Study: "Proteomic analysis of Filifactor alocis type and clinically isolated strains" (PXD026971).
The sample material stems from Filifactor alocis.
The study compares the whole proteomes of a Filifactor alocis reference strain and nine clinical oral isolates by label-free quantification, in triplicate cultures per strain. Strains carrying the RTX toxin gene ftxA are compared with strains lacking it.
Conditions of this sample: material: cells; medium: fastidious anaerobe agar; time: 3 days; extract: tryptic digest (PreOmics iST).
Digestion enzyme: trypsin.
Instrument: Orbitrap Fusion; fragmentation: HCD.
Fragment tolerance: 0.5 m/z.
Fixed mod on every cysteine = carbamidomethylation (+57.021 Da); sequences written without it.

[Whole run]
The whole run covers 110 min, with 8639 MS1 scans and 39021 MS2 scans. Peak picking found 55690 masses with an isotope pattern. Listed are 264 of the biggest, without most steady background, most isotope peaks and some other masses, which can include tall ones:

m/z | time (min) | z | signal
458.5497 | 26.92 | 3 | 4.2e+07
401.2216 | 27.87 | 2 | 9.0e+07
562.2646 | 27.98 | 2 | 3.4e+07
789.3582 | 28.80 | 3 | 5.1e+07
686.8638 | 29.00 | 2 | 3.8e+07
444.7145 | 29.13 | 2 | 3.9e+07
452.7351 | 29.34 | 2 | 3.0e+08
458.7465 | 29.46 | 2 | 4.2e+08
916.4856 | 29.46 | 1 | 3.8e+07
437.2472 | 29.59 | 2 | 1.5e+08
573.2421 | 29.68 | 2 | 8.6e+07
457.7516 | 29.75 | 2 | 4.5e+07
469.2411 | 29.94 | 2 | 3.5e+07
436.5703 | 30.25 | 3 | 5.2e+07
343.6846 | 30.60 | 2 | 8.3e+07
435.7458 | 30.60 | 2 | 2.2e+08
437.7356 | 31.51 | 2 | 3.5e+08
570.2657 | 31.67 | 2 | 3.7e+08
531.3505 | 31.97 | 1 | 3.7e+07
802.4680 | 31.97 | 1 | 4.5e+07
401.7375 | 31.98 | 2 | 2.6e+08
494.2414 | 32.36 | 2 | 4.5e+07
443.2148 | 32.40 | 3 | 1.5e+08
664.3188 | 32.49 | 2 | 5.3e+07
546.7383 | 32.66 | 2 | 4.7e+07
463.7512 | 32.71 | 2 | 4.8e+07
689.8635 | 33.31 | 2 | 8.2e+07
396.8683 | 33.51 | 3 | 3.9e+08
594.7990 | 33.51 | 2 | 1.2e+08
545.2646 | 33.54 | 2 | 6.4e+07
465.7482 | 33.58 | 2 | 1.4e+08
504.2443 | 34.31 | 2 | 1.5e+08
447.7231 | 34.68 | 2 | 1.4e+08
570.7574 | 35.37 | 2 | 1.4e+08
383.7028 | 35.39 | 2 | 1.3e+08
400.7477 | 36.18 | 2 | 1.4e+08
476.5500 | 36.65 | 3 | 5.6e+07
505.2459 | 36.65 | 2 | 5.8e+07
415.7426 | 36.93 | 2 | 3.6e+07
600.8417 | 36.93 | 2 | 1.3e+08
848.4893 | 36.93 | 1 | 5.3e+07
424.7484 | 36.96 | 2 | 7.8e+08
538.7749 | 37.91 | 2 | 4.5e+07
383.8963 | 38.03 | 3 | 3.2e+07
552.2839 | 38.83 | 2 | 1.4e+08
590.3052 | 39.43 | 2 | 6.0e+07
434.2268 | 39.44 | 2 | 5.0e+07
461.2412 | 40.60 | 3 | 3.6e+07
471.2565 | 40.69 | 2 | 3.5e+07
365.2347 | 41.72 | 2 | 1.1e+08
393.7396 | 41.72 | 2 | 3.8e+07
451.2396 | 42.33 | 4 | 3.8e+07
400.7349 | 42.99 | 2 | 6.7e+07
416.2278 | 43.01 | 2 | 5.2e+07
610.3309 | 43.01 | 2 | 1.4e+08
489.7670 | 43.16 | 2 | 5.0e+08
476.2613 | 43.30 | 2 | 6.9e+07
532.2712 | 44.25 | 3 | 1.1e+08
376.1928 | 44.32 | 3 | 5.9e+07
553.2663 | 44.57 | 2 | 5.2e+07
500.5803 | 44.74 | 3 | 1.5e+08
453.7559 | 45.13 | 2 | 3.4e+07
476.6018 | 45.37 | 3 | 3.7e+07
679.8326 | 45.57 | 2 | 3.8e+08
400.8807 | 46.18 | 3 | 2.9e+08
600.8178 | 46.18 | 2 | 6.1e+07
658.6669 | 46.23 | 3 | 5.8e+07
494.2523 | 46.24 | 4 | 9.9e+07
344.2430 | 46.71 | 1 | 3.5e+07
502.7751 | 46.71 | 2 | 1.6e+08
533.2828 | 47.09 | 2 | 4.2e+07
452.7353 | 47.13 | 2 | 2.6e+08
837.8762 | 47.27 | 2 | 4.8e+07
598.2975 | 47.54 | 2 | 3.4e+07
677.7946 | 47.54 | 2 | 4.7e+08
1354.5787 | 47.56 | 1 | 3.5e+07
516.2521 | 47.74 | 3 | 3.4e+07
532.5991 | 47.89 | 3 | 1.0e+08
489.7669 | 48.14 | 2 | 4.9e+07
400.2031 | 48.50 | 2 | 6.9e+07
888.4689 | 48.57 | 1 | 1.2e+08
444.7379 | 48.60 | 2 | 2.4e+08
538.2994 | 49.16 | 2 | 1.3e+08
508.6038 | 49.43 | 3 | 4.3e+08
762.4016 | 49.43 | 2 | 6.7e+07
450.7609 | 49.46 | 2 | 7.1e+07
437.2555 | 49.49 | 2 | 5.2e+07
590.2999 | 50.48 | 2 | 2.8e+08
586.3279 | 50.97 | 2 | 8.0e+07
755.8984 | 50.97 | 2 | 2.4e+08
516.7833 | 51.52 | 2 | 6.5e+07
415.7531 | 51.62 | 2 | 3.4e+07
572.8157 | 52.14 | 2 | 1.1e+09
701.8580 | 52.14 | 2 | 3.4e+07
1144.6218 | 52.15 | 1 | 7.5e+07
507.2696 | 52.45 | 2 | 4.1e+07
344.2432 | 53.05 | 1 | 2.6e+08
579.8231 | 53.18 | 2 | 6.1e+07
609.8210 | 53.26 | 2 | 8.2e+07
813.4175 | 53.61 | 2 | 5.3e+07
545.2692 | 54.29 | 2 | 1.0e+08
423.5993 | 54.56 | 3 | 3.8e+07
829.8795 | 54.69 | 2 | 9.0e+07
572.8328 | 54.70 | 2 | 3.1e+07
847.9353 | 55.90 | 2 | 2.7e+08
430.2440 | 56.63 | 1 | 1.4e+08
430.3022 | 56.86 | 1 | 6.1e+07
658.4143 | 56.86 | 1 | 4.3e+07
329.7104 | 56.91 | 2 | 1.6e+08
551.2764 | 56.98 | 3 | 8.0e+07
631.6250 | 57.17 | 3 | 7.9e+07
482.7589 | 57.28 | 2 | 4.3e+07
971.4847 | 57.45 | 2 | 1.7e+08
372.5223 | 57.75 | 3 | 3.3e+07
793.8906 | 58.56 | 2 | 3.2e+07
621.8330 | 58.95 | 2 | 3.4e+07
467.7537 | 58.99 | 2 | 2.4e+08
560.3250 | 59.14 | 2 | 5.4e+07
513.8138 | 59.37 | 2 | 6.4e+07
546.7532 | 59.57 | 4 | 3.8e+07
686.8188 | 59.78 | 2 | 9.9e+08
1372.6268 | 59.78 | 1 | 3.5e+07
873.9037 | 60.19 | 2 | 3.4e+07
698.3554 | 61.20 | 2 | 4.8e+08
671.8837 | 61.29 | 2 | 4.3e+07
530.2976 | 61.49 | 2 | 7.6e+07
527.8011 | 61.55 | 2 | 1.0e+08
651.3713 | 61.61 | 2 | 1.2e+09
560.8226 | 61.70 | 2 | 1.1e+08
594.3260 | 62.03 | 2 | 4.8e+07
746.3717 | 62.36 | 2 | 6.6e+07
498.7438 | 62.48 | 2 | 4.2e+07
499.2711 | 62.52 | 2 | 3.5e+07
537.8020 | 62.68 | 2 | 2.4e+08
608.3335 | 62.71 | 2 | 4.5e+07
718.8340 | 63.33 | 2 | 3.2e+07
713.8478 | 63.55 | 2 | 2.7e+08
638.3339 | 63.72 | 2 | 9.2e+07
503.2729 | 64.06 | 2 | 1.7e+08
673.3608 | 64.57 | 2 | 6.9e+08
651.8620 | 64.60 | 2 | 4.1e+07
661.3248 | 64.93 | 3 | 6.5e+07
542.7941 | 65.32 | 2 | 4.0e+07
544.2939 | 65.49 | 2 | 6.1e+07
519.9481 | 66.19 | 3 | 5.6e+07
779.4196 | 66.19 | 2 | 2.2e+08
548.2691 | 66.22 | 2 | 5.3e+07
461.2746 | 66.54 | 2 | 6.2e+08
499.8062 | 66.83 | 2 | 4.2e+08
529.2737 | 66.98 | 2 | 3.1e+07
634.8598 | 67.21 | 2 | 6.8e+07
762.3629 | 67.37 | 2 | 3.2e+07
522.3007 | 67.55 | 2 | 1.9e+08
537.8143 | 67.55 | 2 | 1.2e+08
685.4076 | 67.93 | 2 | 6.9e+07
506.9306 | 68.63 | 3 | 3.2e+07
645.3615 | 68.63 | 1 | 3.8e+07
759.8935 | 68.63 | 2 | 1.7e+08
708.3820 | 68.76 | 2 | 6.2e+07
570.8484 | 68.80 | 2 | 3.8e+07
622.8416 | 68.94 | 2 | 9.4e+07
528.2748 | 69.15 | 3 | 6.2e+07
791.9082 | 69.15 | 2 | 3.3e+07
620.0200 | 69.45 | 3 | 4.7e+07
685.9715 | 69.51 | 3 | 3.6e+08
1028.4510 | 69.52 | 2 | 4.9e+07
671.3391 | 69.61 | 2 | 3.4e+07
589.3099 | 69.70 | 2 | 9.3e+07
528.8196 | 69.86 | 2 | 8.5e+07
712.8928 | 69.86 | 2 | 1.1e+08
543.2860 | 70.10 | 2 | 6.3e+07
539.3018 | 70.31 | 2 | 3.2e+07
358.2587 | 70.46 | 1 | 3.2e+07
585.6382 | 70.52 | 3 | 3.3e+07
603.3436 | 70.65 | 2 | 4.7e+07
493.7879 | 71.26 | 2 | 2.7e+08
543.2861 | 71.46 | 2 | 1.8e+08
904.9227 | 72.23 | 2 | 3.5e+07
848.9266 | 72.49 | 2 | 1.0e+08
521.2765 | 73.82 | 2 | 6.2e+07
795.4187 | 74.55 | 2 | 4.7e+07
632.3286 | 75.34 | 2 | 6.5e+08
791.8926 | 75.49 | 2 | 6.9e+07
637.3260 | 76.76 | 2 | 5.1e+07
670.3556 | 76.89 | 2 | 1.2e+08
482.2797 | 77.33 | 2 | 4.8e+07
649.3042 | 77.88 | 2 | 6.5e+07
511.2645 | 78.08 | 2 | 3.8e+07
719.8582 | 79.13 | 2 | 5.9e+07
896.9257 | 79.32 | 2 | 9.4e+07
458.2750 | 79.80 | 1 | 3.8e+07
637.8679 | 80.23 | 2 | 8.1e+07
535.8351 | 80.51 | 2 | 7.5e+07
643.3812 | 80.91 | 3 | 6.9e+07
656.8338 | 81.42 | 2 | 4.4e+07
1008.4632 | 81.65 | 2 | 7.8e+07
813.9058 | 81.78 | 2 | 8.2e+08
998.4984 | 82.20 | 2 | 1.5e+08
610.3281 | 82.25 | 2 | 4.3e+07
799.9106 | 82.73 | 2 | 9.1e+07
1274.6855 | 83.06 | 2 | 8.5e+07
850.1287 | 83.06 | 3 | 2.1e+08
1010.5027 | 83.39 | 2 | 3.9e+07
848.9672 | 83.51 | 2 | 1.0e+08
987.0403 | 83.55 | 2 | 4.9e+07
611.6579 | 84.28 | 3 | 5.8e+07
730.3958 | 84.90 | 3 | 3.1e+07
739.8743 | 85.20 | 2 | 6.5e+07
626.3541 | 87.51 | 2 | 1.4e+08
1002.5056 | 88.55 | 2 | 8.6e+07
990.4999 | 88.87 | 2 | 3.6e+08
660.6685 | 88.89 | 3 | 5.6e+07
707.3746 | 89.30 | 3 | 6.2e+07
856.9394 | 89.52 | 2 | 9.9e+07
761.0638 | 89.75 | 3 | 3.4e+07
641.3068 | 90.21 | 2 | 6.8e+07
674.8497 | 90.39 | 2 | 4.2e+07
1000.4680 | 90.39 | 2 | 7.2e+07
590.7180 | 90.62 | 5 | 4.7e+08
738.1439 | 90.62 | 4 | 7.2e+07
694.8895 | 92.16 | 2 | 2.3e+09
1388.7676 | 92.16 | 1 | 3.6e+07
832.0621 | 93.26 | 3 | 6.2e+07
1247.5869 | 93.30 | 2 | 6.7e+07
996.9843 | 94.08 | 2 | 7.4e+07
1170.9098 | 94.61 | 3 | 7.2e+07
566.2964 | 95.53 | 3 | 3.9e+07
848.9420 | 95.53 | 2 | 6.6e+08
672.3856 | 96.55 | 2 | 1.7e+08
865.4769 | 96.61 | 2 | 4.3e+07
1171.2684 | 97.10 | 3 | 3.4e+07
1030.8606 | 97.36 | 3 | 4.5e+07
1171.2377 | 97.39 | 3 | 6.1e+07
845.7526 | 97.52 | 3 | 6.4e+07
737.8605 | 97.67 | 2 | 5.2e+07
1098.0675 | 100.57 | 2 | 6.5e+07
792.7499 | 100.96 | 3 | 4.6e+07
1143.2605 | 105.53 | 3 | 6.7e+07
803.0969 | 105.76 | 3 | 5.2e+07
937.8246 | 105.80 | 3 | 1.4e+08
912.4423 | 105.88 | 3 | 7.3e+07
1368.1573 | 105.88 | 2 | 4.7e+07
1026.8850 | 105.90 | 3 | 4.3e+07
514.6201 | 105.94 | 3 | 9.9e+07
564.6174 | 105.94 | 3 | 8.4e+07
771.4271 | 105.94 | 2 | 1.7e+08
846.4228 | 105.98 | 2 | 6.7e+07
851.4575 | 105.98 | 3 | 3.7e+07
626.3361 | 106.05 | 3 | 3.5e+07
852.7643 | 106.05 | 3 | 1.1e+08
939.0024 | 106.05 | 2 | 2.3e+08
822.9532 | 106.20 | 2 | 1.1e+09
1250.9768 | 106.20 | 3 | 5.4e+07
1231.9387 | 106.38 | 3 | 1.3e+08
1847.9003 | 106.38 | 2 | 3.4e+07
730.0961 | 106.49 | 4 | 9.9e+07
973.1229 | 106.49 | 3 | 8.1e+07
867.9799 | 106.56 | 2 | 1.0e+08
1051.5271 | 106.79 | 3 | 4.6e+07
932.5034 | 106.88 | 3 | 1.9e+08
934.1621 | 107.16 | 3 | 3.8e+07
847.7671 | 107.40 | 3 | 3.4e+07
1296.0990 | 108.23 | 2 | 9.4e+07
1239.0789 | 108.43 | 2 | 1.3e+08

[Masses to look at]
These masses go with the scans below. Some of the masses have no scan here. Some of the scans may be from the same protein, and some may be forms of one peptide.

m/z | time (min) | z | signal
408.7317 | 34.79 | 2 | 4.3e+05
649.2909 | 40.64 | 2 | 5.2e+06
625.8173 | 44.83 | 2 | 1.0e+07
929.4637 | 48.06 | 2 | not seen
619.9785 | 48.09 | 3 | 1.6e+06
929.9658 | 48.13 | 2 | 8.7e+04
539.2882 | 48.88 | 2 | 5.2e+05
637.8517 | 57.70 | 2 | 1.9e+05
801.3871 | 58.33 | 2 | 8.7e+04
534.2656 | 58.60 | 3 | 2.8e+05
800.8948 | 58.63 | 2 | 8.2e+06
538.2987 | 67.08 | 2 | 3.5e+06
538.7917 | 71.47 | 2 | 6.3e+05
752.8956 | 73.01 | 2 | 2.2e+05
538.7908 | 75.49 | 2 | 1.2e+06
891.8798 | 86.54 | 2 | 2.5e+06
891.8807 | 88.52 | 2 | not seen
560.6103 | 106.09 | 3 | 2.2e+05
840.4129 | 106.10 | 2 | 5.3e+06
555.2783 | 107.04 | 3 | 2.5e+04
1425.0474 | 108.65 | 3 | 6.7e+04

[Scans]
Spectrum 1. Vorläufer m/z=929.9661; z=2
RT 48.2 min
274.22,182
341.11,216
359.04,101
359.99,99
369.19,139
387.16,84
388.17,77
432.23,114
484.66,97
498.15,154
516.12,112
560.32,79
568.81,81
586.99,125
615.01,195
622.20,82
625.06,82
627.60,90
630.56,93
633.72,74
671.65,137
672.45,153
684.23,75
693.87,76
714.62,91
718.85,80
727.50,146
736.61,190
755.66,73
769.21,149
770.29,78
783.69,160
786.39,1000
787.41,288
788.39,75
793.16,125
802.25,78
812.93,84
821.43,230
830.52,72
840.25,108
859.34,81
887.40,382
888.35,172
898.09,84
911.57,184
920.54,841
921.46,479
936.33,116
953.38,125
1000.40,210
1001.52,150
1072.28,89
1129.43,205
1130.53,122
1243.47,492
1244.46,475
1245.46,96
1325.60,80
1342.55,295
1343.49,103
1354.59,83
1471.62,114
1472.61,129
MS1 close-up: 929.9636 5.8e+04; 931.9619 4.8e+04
Putative peptide: ESGIEVNELTPEQREK selected as M+1, 0.99
Fragment annotation: 786.39 = y6, 920.54 = parent-18(2+), 1243.47 = y10, 1244.46 = y10 isotope, 887.40 = y7, 1342.55 = y11, 787.41 = y6 isotope, 821.43 = y14(2+), 1000.40 = y8, 1129.43 = y9, 615.01 = b6, 274.22 = b3, 888.35 = y7 isotope, 498.15 = b5-18, 1001.52 = y8 isotope, 769.21 = y6-17, 369.19 = b4-18, 671.65 = y11(2+), 1472.61 = y12 isotope, 953.38 = b9-18, 1130.53 = y9 isotope, 1471.62 = y12, 432.23 = y3, 516.12 = b5, 840.25 = b8-18, 1343.49 = y11 isotope, 359.04 = a4, 1072.28 = b10, 387.16 = b4, 622.20 = y10(2+), 1325.60 = y11-17, 560.32 = y4, 770.29 = y6-17 isotope

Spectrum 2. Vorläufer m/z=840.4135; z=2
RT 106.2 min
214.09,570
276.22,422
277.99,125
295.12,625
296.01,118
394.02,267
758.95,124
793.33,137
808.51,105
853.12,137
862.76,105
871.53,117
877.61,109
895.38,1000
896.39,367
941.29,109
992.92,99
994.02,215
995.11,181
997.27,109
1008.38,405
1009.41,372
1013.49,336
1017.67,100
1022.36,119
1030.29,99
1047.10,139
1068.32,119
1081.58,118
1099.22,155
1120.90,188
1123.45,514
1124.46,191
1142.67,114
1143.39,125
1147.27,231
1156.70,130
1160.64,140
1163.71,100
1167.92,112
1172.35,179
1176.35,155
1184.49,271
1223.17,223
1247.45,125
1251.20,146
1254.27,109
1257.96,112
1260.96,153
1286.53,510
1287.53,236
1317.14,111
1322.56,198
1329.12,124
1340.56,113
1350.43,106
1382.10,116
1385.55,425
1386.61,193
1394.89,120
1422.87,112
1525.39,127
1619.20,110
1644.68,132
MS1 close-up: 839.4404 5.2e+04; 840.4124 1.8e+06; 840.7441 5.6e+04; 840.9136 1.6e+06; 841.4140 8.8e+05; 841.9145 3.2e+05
Putative peptide: FM[Oxidation]VYDLPFLFDTR, 0.99
Fragment annotation: 895.38 = y7, 295.12 = b2, 1123.45 = y9, 1286.53 = y10, 1385.55 = y11, 276.22 = y2, 1008.38 = y8, 896.39 = y7 isotope, 394.02 = b3, 1287.53 = y10 isotope

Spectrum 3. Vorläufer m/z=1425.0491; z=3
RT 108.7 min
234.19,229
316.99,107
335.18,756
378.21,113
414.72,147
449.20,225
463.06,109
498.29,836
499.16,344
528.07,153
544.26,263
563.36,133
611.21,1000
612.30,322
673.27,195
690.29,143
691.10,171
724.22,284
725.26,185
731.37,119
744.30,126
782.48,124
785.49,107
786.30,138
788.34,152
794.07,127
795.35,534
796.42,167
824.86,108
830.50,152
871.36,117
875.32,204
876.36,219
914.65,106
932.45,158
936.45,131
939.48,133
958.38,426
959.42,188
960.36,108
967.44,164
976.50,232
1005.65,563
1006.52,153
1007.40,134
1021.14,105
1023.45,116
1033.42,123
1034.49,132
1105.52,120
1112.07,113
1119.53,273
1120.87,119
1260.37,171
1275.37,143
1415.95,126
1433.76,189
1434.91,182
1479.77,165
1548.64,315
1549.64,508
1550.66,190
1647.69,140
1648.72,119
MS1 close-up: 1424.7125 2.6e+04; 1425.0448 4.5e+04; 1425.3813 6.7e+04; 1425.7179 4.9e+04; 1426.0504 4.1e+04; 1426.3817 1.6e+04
Putative peptide: TFEALGANATPMAFNELFTALQQGTVDGQENPIAIIYTSK selected as M+1, 0.85 or other, 0.15
Fragment annotation: 611.21 = y5, 498.29 = y4, 335.18 = y3, 1005.65 = y9, 795.35 = y7, 958.38 = b10-18, 499.16 = y4 isotope, 612.30 = y5 isotope, 1548.64 = y14, 724.22 = y6, 1119.53 = y10, 544.26 = b5-18, 976.50 = b10, 234.19 = y2, 449.20 = b4, 875.32 = b9, 1433.76 = y13, 959.42 = b10-18 isotope, 1434.91 = y13 isotope, 796.42 = y7 isotope, 1006.52 = y9 isotope, 690.29 = b7, 1647.69 = y15 or b16-18, 786.30 = b8-18, 378.21 = b3

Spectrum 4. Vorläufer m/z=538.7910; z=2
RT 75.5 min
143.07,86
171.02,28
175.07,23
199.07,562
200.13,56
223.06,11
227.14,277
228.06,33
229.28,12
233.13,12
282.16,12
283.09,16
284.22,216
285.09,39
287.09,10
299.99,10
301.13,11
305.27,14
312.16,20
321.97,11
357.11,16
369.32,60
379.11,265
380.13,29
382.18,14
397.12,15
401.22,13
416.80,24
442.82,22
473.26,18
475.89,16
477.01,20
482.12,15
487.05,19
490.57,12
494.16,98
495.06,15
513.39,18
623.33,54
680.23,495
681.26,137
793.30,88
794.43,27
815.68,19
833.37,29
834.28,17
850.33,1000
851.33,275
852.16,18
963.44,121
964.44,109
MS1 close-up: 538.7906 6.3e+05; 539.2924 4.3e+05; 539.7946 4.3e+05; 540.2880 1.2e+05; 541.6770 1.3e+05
Putative peptide: ILGIGEN[Deamidated]GFR, 0.98
Fragment annotation: 850.33 = y8, 199.07 = a2, 680.23 = y6, 227.14 = b2, 851.33 = y8 isotope, 379.11 = y3, 284.22 = b3, 963.44 = y9, 494.16 = y4, 793.30 = y7, 369.32 = a4, 623.33 = y5, 833.37 = y8-17, 380.13 = y3 isotope, 794.43 = y7 isotope, 416.80 = y8-18(2+), 175.07 = y1, 834.28 = y8-17 isotope, 495.06 = y4 isotope

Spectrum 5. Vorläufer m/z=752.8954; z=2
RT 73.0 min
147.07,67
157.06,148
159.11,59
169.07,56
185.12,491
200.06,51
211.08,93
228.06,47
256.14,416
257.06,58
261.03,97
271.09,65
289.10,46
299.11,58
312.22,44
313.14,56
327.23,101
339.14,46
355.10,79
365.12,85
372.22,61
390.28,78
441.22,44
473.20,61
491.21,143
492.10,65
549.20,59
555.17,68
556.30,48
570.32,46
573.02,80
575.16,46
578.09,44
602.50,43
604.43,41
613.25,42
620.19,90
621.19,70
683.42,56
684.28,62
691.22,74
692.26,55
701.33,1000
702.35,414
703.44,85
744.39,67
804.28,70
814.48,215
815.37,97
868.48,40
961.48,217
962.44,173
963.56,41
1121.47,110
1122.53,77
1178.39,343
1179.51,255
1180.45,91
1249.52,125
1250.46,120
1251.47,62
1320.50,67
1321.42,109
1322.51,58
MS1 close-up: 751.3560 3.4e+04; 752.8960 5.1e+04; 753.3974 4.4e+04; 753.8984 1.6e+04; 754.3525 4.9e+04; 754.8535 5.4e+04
Putative peptide: IAAAGCFLPLTENK, 0.99
Fragment annotation: 701.33 = y6, 185.12 = b2, 256.14 = b3, 702.35 = y6 isotope, 1178.39 = y10, 1179.51 = y10 isotope, 961.48 = y8, 814.48 = y7, 157.06 = a2, 491.21 = y4, 1249.52 = y11, 1250.46 = y11 isotope, 1121.47 = y9, 327.23 = b4, 815.37 = y7 isotope, 261.03 = y2, 390.28 = y3, 1122.53 = y9 isotope, 691.22 = b7, 804.28 = b8, 147.07 = y1, 1320.50 = y12, 492.10 = y4 isotope, 684.28 = y6-17, 372.22 = y3-18, 473.20 = y4-18, 299.11 = a4, 683.42 = y6-18, 228.06 = a3, 604.43 = y5

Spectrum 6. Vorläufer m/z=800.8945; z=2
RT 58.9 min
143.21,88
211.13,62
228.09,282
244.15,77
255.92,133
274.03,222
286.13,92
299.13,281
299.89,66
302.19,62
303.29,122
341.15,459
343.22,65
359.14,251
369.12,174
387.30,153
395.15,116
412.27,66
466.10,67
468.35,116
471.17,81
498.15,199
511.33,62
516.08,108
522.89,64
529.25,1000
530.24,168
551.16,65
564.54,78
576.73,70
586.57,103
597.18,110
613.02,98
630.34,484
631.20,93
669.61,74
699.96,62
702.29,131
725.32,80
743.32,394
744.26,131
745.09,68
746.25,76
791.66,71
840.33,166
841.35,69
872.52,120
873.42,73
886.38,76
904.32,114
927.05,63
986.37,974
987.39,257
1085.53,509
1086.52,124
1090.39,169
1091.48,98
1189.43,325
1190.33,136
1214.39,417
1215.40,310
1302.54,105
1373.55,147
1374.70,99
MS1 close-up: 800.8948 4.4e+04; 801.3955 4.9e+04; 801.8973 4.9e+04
Putative peptide: ESGIEVNELTPEQR, 0.99
Fragment annotation: 529.25 = y4, 986.37 = y8, 1085.53 = y9, 630.34 = y5, 1214.39 = y10, 743.32 = y6, 1215.40 = y10 isotope, 987.39 = y8 isotope, 359.14 = a4, 274.03 = b3, 498.15 = b5-18, 369.12 = b4-18, 530.24 = y4 isotope, 840.33 = b8-18, 387.30 = b4, 255.92 = b3-18, 744.26 = y6 isotope, 1086.52 = y9 isotope, 303.29 = y2, 872.52 = y7, 597.18 = b6-18, 516.08 = b5, 631.20 = y5 isotope, 286.13 = y2-17, 725.32 = y6-18, 873.42 = y7 isotope, 511.33 = y4-18

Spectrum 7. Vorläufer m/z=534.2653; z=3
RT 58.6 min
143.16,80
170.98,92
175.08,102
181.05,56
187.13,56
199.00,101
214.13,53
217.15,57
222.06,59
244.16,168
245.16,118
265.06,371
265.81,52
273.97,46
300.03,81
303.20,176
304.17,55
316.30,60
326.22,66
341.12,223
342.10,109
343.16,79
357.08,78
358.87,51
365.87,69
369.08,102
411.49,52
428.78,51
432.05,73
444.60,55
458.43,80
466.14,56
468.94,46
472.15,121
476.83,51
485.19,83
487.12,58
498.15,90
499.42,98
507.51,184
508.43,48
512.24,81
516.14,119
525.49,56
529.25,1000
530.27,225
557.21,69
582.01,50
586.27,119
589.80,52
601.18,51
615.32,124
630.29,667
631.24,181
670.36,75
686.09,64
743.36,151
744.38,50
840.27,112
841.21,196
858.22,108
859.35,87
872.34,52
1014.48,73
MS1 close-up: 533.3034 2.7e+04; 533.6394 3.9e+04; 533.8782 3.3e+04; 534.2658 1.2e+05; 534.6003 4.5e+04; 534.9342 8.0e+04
Same neutral mass as scan 6, in a different charge state and at about the same time. Recurring here: that scan's b3, b5, y2, y4, y5, y6 and y7.
Putative peptide: ESGIEVNELTPEQR, 0.99
Fragment annotation: 529.25 = y4, 630.29 = y5, 265.06 = y4(2+), 530.27 = y4 isotope, 631.24 = y5 isotope, 303.20 = y2, 743.36 = y6, 615.32 = b6, 516.14 = b5, 858.22 = b8, 369.08 = b4-18, 175.08 = y1, 199.00 = b2-18, 498.15 = b5-18, 512.24 = y4-17, 432.05 = y3, 217.15 = b2, 872.34 = y7, 744.38 = y6 isotope, 273.97 = b3

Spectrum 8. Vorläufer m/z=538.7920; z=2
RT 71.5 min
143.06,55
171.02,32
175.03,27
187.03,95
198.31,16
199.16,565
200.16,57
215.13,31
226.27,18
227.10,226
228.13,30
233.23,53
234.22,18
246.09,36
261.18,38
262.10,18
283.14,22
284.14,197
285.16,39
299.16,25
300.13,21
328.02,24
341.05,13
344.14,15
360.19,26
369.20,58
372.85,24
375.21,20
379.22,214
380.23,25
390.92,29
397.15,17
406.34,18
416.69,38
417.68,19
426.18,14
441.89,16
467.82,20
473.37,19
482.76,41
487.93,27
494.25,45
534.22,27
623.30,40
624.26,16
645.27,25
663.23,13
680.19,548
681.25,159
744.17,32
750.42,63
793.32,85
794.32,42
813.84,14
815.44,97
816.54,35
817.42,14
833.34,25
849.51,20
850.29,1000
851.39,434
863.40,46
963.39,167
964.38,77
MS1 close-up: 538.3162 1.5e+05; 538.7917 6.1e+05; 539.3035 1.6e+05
Same precursor as scan 4, but 4 min earlier. Shared peaks include that scan's b3, y1, y4, y5, y6, y7, y8 and y9.
Putative peptide: ILGIGEN[Deamidated]GFR, 0.98
Fragment annotation: 850.29 = y8, 199.16 = a2, 680.19 = y6, 851.39 = y8 isotope, 227.10 = b2, 379.22 = y3 or b4-18, 284.14 = b3, 963.39 = y9, 793.32 = y7, 964.38 = y9 isotope, 369.20 = a4, 494.25 = y4, 794.32 = y7 isotope, 623.30 = y5, 175.03 = y1, 833.34 = y8-17, 624.26 = y5 isotope

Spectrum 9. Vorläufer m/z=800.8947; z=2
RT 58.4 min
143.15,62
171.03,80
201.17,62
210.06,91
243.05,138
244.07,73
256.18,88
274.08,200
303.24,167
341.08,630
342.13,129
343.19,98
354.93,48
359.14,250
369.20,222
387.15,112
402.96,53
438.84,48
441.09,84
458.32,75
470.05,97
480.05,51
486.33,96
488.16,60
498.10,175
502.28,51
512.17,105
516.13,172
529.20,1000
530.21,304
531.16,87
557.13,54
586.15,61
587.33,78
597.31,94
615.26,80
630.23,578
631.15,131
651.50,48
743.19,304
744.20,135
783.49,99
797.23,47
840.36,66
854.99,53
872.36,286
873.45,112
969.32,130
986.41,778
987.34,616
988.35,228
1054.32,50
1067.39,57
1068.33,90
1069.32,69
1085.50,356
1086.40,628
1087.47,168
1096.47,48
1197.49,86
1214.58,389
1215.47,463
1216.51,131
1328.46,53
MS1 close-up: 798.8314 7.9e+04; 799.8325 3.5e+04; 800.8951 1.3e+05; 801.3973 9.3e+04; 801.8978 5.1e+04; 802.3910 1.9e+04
The same precursor as scan 6 and at about the same time. The peaks in common include scan 6's y2, y4, y5, y6, y7, y8, y9 and y10.
Putative peptide: ESGIEVNELTPEQR, 0.99
Fragment annotation: 529.20 = y4, 986.41 = y8, 987.34 = y8 isotope, 630.23 = y5, 1214.58 = y10, 1085.50 = y9, 530.21 = y4 isotope, 743.19 = y6, 872.36 = y7, 359.14 = a4, 369.20 = b4-18, 274.08 = b3, 498.10 = b5-18, 516.13 = b5, 303.24 = y2, 744.20 = y6 isotope, 631.15 = y5 isotope, 969.32 = y8-17, 387.15 = b4, 873.45 = y7 isotope, 512.17 = y4-17, 597.31 = b6-18, 1197.49 = y10-17, 615.26 = b6, 587.33 = a6, 840.36 = b8-18, 488.16 = a5, 1067.39 = y9-18, 1054.32 = b10-18

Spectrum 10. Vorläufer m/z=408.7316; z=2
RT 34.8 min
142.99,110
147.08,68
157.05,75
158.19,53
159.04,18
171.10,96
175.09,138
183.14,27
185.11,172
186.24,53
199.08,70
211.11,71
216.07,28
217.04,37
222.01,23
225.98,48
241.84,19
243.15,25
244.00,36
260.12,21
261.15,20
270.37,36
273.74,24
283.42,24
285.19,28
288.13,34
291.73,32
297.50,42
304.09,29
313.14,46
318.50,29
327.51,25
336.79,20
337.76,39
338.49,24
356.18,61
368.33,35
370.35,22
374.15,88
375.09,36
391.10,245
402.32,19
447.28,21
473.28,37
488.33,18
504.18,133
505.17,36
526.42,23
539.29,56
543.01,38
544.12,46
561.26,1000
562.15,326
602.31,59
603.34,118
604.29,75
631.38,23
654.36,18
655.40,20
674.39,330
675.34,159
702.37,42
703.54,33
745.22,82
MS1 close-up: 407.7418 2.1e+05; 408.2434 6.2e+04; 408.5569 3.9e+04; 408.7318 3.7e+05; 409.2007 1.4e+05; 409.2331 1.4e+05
Putative peptide: AALGISER, 0.99
Fragment annotation: 561.26 = y5, 674.39 = y6, 562.15 = y5 isotope, 391.10 = y3, 675.34 = y6 isotope, 175.09 = y1, 504.18 = y4, 142.99 = b2, 374.15 = y3-17, 745.22 = y7, 157.05 = y1-18, 313.14 = b4, 505.17 = y4 isotope, 304.09 = y2

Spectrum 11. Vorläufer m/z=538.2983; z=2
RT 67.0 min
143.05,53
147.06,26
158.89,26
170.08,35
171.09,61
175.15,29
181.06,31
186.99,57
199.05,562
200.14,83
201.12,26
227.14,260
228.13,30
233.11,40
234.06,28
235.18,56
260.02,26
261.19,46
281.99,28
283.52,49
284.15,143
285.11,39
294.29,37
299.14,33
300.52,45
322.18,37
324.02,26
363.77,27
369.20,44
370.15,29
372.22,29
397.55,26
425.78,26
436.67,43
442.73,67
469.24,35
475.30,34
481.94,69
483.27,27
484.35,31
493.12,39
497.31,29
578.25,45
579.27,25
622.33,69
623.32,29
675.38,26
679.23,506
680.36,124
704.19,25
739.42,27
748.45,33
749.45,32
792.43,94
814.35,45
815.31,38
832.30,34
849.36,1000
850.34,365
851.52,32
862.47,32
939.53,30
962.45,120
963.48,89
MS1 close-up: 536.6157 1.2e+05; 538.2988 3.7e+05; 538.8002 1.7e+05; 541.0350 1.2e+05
Compared with scan 4, this peptide measures about 0.99 Da lighter. The peaks in common include that scan's b2, b3 and y1.
Putative peptide: ILGIGENGFR, 0.99
Fragment annotation: 849.36 = y8, 199.05 = a2, 679.23 = y6, 850.34 = y8 isotope, 227.14 = b2, 284.15 = b3, 962.45 = y9, 792.43 = y7, 963.48 = y9 isotope, 622.33 = y5, 369.20 = a4, 493.12 = y4, 322.18 = y2, 832.30 = y8-17, 623.32 = y5 isotope, 175.15 = y1

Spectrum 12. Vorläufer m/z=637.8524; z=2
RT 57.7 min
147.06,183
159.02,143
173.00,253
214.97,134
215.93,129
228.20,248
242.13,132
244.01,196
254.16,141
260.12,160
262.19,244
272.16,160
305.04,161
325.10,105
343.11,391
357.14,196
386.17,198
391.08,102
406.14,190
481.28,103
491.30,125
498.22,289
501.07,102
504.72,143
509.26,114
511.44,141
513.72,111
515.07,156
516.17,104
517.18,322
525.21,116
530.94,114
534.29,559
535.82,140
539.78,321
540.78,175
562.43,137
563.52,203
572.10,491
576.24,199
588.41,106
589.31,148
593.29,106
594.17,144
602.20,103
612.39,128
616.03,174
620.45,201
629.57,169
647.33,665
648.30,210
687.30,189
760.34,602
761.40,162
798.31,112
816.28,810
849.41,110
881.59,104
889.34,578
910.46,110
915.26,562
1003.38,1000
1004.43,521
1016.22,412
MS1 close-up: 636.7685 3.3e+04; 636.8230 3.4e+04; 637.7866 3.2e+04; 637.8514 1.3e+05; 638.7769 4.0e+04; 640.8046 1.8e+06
Putative peptide: TGINEIIQTGTK, 0.99
Fragment annotation: 1003.38 = y9, 647.33 = y6, 760.34 = y7, 889.34 = y8, 534.29 = y5, 1004.43 = y9 isotope, 517.18 = y5-17, 498.22 = b5-17, 648.30 = y6 isotope, 386.17 = b4, 244.01 = a3, 406.14 = y4, 147.06 = y1, 761.40 = y7 isotope, 305.04 = y3, 272.16 = b3, 515.07 = b5, 159.02 = b2, 254.16 = b3-18

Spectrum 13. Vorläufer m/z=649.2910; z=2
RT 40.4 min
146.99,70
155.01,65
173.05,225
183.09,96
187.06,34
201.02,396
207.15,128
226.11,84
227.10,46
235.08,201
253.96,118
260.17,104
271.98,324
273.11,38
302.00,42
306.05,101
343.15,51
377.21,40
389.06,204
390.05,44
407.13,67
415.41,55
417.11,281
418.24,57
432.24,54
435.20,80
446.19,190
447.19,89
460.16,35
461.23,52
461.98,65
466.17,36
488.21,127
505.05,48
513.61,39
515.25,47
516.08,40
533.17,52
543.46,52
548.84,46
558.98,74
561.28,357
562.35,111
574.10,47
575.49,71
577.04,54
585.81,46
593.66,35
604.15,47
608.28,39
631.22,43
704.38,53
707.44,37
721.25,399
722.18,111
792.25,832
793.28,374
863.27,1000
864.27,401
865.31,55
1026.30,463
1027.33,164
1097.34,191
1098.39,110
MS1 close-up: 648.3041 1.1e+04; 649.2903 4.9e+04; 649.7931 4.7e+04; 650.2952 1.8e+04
Putative peptide: EAAYAACDGELK, 0.99
Fragment annotation: 863.27 = y8, 792.25 = y7, 1026.30 = y9, 864.27 = y8 isotope, 721.25 = y6, 201.02 = b2, 793.28 = y7 isotope, 561.28 = y5, 271.98 = b3, 417.11 = b4-18, 173.05 = a2, 389.06 = y3, 1097.34 = y10, 446.19 = y4, 1027.33 = y9 isotope, 488.21 = b5-18, 253.96 = b3-18, 722.18 = y6 isotope, 562.35 = y5 isotope, 1098.39 = y10 isotope, 260.17 = y2, 183.09 = b2-18, 435.20 = b4, 146.99 = y1, 407.13 = a4, 418.24 = b4-18 isotope, 432.24 = y8(2+), 577.04 = b6, 390.05 = y3 isotope, 513.61 = y9(2+)

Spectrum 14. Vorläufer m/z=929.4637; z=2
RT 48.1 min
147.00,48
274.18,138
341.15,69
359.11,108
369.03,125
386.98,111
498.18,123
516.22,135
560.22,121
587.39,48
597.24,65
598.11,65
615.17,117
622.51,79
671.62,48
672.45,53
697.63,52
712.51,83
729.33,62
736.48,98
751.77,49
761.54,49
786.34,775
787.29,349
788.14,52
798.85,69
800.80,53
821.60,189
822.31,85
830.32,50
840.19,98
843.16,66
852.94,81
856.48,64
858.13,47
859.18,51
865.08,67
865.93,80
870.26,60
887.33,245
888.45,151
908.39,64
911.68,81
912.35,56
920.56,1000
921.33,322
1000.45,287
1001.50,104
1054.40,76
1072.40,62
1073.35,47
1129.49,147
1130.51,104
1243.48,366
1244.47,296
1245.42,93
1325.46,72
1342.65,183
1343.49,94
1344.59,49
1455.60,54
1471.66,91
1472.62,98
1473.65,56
Against scan 9, this peptide measures about 257.14 Da heavier. Recurring here: that scan's b3, b4, b5 and b6. Moved by the same mass: that scan's y2 to 560.22 (y4 here), y4 to 786.34 (y6 here), y5 to 887.33 (y7 here), y6 to 1000.45 (y8 here), y7 to 1129.49 (y9 here).
Putative peptide: ESGIEVNELTPEQREK, 0.99
Fragment annotation: 920.56 = parent-18(2+), 786.34 = y6, 1243.48 = y10, 787.29 = y6 isotope, 1244.47 = y10 isotope, 1000.45 = y8, 887.33 = y7, 821.60 = y14(2+), 1342.65 = y11, 888.45 = y7 isotope, 1129.49 = y9, 274.18 = b3, 516.22 = b5, 369.03 = b4-18, 498.18 = b5-18, 560.22 = y4, 615.17 = b6, 386.98 = b4, 359.11 = a4, 1001.50 = y8 isotope, 1130.51 = y9 isotope, 736.48 = y12(2+), 1472.62 = y12 isotope, 1343.49 = y11 isotope, 1471.66 = y12, 1054.40 = b10-18, 865.08 = y15(2+), 597.24 = b6-18, 1072.40 = b10, 729.33 = b7, 870.26 = y7-17, 830.32 = a8, 147.00 = y1, 1073.35 = b10 isotope

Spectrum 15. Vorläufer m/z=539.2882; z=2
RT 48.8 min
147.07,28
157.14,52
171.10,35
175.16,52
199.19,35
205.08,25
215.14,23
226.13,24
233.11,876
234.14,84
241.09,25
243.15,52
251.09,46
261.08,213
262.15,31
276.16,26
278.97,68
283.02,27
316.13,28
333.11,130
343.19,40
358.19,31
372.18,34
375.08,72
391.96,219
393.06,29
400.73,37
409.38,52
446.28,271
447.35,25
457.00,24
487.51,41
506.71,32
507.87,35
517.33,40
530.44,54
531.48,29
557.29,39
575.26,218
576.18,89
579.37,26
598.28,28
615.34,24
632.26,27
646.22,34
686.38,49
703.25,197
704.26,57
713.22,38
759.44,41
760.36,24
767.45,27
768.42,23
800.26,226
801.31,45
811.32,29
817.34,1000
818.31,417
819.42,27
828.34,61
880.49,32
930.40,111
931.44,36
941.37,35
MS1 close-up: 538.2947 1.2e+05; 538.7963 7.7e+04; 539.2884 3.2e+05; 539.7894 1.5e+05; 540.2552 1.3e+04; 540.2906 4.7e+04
Putative peptide: FLNQELGTR, 0.99
Fragment annotation: 817.34 = y7, 233.11 = a2, 818.31 = y7 isotope, 446.28 = y4, 800.26 = y7-17, 575.26 = y5, 261.08 = b2, 703.25 = y6, 333.11 = y3, 930.40 = y8, 576.18 = y5 isotope, 375.08 = b3, 704.26 = y6 isotope, 157.14 = y1-18, 175.16 = y1, 243.15 = b2-18, 801.31 = y7-17 isotope, 557.29 = y5-18, 931.44 = y8 isotope, 358.19 = b3-17, 316.13 = y3-17, 632.26 = b5, 276.16 = y2, 447.35 = y4 isotope

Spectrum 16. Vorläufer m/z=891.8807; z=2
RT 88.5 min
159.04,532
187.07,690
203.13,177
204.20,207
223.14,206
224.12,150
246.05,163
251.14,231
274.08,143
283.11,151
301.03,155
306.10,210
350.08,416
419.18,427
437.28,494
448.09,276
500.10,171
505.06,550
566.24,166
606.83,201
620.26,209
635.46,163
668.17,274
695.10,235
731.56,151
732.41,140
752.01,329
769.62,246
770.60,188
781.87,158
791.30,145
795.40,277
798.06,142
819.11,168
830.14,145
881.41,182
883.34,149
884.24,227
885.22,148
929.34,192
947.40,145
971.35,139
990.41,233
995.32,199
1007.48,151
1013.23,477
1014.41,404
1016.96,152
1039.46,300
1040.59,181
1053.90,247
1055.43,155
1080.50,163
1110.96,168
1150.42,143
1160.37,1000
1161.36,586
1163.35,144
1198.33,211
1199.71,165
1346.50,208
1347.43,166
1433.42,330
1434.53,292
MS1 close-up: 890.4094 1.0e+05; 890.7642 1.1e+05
Putative peptide: SVYSWFEDTYGDEGK, 0.99
Fragment annotation: 1160.37 = y10, 187.07 = b2, 1161.36 = y10 isotope, 505.06 = y5, 437.28 = b4, 1013.23 = y9, 419.18 = b4-18, 350.08 = b3, 1433.42 = y12, 1434.53 = y12 isotope, 448.09 = y4, 668.17 = y6, 884.24 = y8, 1346.50 = y11, 204.20 = y2, 995.32 = y9-18, 881.41 = b7-18, 1347.43 = y11 isotope, 885.22 = y8 isotope

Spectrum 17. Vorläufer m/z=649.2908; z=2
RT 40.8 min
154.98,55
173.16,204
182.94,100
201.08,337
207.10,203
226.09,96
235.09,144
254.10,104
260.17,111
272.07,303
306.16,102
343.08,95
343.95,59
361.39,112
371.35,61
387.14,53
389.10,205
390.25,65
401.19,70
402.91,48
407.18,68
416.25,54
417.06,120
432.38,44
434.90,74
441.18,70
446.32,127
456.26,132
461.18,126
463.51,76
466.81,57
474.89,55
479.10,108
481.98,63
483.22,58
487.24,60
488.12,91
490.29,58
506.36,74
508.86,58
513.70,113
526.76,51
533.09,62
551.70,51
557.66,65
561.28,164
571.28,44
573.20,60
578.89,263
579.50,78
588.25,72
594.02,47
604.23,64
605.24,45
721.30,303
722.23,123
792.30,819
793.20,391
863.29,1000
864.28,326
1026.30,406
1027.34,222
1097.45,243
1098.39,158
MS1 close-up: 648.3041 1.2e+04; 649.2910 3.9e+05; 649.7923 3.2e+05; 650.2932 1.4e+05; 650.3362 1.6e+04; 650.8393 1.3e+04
Same precursor as scan 13 and at about the same time. Recurring here: scan 13's y5, y6, y7, y8, y8(2+), y9, y9(2+) and y10.
Putative peptide: EAAYAACDGELK, 0.99
Fragment annotation: 863.29 = y8, 792.30 = y7, 1026.30 = y9, 793.20 = y7 isotope, 201.08 = b2, 864.28 = y8 isotope, 272.07 = b3, 721.30 = y6, 1097.45 = y10, 1027.34 = y9 isotope, 389.10 = y3, 173.16 = a2, 561.28 = y5, 1098.39 = y10 isotope, 446.32 = y4, 722.23 = y6 isotope, 417.06 = b4-18, 513.70 = y9(2+), 361.39 = y6(2+), 260.17 = y2, 254.10 = b3-18, 182.94 = b2-18, 488.12 = b5-18, 407.18 = a4, 390.25 = y3 isotope, 432.38 = y8(2+)

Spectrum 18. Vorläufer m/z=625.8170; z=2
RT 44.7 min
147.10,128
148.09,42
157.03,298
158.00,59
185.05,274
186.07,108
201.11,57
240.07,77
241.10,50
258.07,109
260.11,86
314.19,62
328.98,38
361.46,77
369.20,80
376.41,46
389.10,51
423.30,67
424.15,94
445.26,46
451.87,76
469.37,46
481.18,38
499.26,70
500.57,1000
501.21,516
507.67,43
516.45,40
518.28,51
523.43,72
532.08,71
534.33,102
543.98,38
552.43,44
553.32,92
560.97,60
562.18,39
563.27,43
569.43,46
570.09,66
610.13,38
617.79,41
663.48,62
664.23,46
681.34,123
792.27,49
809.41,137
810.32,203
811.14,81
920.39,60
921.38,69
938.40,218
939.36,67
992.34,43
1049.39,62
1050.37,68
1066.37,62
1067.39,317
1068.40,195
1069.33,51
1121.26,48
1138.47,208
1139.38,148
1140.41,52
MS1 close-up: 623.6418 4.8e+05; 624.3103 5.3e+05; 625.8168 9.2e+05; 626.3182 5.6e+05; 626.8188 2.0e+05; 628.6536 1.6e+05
Putative peptide: LAEQEQEYLK, 0.95
Fragment annotation: 157.03 = a2, 185.05 = b2, 810.32 = b7-18, 809.41 = y6, 147.10 = y1, 681.34 = b6-18, 424.15 = b4-18, 553.32 = b5-18, 260.11 = y2, 811.14 = b7-18 isotope, 423.30 = y3, 1049.39 = y8-17, 1066.37 = y8, 314.19 = b3, 920.39 = y7-17, 792.27 = y6-17, 469.37 = y7(2+), 569.43 = y9(2+), 552.43 = y4

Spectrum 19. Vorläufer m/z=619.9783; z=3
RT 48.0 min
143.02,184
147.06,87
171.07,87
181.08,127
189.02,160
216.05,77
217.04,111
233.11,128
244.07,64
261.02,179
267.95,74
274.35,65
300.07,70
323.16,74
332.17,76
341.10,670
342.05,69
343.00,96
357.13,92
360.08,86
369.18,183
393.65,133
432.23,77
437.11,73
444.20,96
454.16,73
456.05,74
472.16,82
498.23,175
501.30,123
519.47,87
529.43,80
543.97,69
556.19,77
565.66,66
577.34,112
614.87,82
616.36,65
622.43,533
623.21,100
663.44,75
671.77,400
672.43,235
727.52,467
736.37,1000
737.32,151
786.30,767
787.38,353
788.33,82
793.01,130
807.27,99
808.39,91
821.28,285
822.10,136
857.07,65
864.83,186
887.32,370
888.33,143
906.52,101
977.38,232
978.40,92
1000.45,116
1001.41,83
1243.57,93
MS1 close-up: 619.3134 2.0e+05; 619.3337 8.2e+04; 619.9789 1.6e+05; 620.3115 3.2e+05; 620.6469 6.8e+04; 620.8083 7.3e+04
Same neutral mass as scan 14, at another charge and at about the same time. Recurring here: that scan's y1, y6, y7, y8, y10, y12(2+), y14(2+) and y15(2+).
Putative peptide: ESGIEVNELTPEQREK, 0.99
Fragment annotation: 736.37 = y12(2+), 786.30 = y6, 622.43 = y10(2+), 727.52 = y12-18(2+), 671.77 = y11(2+), 887.32 = y7, 787.38 = y6 isotope, 821.28 = y14(2+), 864.83 = y15(2+), 369.18 = b4-18, 498.23 = b5-18, 189.02 = a2, 888.33 = y7 isotope, 393.65 = y6(2+), 793.01 = y13(2+), 1000.45 = y8, 217.04 = b2, 444.20 = y7(2+), 1243.57 = y10, 147.06 = y1, 1001.41 = y8 isotope, 432.23 = y3, 556.19 = y9-18(2+), 565.66 = y9(2+), 274.35 = b3

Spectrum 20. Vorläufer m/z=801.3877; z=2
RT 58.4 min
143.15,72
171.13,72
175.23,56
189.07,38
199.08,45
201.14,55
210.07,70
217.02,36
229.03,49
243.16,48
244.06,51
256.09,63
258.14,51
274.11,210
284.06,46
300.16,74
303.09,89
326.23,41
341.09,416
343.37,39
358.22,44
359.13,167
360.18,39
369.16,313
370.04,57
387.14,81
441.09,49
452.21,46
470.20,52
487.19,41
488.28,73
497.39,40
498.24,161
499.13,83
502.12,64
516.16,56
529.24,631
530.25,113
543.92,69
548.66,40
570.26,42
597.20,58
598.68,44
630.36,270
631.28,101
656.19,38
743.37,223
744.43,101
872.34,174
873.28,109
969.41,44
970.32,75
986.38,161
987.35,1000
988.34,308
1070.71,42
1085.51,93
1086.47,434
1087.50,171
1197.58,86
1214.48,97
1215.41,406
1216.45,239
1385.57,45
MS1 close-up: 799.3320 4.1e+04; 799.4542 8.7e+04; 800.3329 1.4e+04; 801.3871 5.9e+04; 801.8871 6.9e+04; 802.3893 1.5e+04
Compared with scan 9, the neutral mass is about 0.99 Da heavier. The peaks in common include that scan's b3, b4, b5, y2, y4, y5, y6 and y7.
Putative peptide: ESGIEVN[Deamidated]ELTPEQR, 0.98
Fragment annotation: 987.35 = y8, 529.24 = y4, 1086.47 = y9, 1215.41 = y10, 369.16 = b4-18, 988.34 = y8 isotope, 630.36 = y5, 1216.45 = y10 isotope, 743.37 = y6, 274.11 = b3, 872.34 = y7, 1087.50 = y9 isotope, 359.13 = a4, 498.24 = b5-18, 530.25 = y4 isotope, 873.28 = y7 isotope, 744.43 = y6 isotope, 631.28 = y5 isotope, 303.09 = y2, 1197.58 = y10-18, 387.14 = b4, 970.32 = y8-17, 488.28 = a5, 543.92 = y9(2+), 256.09 = b3-18, 597.20 = b6-18, 370.04 = b4-18 isotope, 516.16 = b5, 199.08 = b2-18, 1385.57 = y12, 969.41 = y8-18, 189.07 = a2, 217.02 = b2

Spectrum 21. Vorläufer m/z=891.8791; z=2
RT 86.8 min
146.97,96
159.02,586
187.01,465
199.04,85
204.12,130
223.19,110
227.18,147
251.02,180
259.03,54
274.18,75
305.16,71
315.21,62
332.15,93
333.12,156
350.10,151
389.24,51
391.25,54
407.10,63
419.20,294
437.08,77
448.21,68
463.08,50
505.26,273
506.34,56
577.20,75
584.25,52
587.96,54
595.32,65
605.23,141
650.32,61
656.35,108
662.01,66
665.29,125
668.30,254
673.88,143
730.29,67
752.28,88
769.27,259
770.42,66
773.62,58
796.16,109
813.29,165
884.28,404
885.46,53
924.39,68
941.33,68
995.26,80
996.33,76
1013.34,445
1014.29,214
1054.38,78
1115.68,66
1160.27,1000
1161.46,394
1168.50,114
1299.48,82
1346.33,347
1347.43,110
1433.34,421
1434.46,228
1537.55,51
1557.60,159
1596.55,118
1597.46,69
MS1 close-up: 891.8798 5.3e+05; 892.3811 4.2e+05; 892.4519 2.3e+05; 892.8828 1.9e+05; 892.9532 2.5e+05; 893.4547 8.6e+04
Same precursor as scan 16, but 2 min earlier. Recurring here: scan 16's y4, y5, y6, y8, y9, y10, y11 and y12.
Putative peptide: SVYSWFEDTYGDEGK, 0.99
Fragment annotation: 1160.27 = y10, 187.01 = b2, 1013.34 = y9, 1433.34 = y12, 884.28 = y8, 1161.46 = y10 isotope, 1346.33 = y11, 419.20 = b4-18, 505.26 = y5, 769.27 = y7, 668.30 = y6, 1434.46 = y12 isotope, 333.12 = y3, 350.10 = b3, 673.88 = y11(2+), 605.23 = b5-18, 204.12 = y2, 1596.55 = y13, 1347.43 = y11 isotope, 146.97 = y1, 332.15 = b3-18, 752.28 = b6-18 or y7-17, 995.26 = y9-18, 437.08 = b4, 1597.46 = y13 isotope, 448.21 = y4, 595.32 = a5, 315.21 = y3-18, 650.32 = y6-18, 506.34 = y5 isotope, 885.46 = y8 isotope

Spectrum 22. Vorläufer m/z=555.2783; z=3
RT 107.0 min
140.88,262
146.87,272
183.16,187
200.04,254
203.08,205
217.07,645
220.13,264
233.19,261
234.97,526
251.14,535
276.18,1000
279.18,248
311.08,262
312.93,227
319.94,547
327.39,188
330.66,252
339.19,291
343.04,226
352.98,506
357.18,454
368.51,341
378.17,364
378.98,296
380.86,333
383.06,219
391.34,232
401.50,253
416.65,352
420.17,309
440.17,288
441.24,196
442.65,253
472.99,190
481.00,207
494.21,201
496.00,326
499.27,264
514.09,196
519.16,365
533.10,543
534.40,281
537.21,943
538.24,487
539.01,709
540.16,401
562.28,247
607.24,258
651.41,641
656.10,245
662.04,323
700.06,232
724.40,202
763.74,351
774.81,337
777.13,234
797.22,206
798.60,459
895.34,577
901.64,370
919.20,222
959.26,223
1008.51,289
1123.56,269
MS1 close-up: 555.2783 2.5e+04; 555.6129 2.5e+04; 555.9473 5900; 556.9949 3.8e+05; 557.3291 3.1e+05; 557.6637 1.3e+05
Against scan 2, the neutral mass is about 16.00 Da lighter. Recurring here: that scan's y2, y7, y8 and y9. Shifted by that mass: that scan's b2 to 279.18, b3 to 378.17.
Putative peptide: FMVYDLPFLFDTR, 0.99
Fragment annotation: 276.18 = y2, 651.41 = y5, 895.34 = y7, 251.14 = a2, 538.24 = y4, 378.17 = b3, 1008.51 = y8, 1123.56 = y9, 279.18 = b2, 562.28 = y9(2+), 391.34 = y3 or y6-17(2+)

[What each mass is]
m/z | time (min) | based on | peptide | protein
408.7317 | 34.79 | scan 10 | AALGISER | dacA
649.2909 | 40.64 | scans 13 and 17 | EAAYAACDGELK | TRAP transporter solute receptor, DctP family (D6GQH4)
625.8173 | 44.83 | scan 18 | LAEQEQEYLK | TRAP transporter solute receptor, DctP family (D6GQH4)
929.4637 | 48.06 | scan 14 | ESGIEVNELTPEQREK | TRAP transporter solute receptor, DctP family (D6GQH4)
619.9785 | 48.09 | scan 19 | ESGIEVNELTPEQREK | TRAP transporter solute receptor, DctP family (D6GQH4)
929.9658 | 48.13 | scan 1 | ESGIEVNELTPEQREK selected as M+1 | TRAP transporter solute receptor, DctP family (D6GQH4)
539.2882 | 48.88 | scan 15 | FLNQELGTR | dacA
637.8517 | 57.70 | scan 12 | TGINEIIQTGTK | dacA
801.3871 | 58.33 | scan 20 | ESGIEVN[Deamidated]ELTPEQR | TRAP transporter solute receptor, DctP family (D6GQH4)
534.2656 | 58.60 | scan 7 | ESGIEVNELTPEQR | TRAP transporter solute receptor, DctP family (D6GQH4)
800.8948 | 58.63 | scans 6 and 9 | ESGIEVNELTPEQR | TRAP transporter solute receptor, DctP family (D6GQH4)
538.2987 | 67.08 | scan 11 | ILGIGENGFR | TRAP transporter solute receptor, DctP family (D6GQH4)
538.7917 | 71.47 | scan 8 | ILGIGEN[Deamidated]GFR | TRAP transporter solute receptor, DctP family (D6GQH4)
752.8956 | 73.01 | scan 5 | IAAAGCFLPLTENK | dacA
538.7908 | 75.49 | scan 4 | ILGIGEN[Deamidated]GFR | TRAP transporter solute receptor, DctP family (D6GQH4)
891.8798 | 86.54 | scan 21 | SVYSWFEDTYGDEGK | TRAP transporter solute receptor, DctP family (D6GQH4)
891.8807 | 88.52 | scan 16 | SVYSWFEDTYGDEGK | TRAP transporter solute receptor, DctP family (D6GQH4)
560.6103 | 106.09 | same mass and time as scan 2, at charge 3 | FM[Oxidation]VYDLPFLFDTR | TRAP transporter solute receptor, DctP family (D6GQH4)
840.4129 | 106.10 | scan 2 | FM[Oxidation]VYDLPFLFDTR | TRAP transporter solute receptor, DctP family (D6GQH4)
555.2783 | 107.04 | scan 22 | FMVYDLPFLFDTR | TRAP transporter solute receptor, DctP family (D6GQH4)
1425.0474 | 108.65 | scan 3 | TFEALGANATPMAFNELFTALQQGTVDGQENPIAIIYTSK selected as M+1 | TRAP transporter solute receptor, DctP family (D6GQH4)

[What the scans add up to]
- Scans 1, 2, 3, 4, 6, 7, 8, 9, 11, 13, 14, 16, 17, 18, 19, 20, 21 and 22: 8 peptides of TRAP transporter solute receptor, DctP family (HMPREF0389_00949, D6GQH4). These scans cover residues 110-134, 149-158, 189-228, 281-290, 294-309 and 316-330 of its 341 residues.
- Scans 5, 10, 12 and 15: 4 peptides of Diadenylate cyclase (dacA, D6GS10). These scans cover residues 144-155, 187-209 and 212-219 of its 276 residues.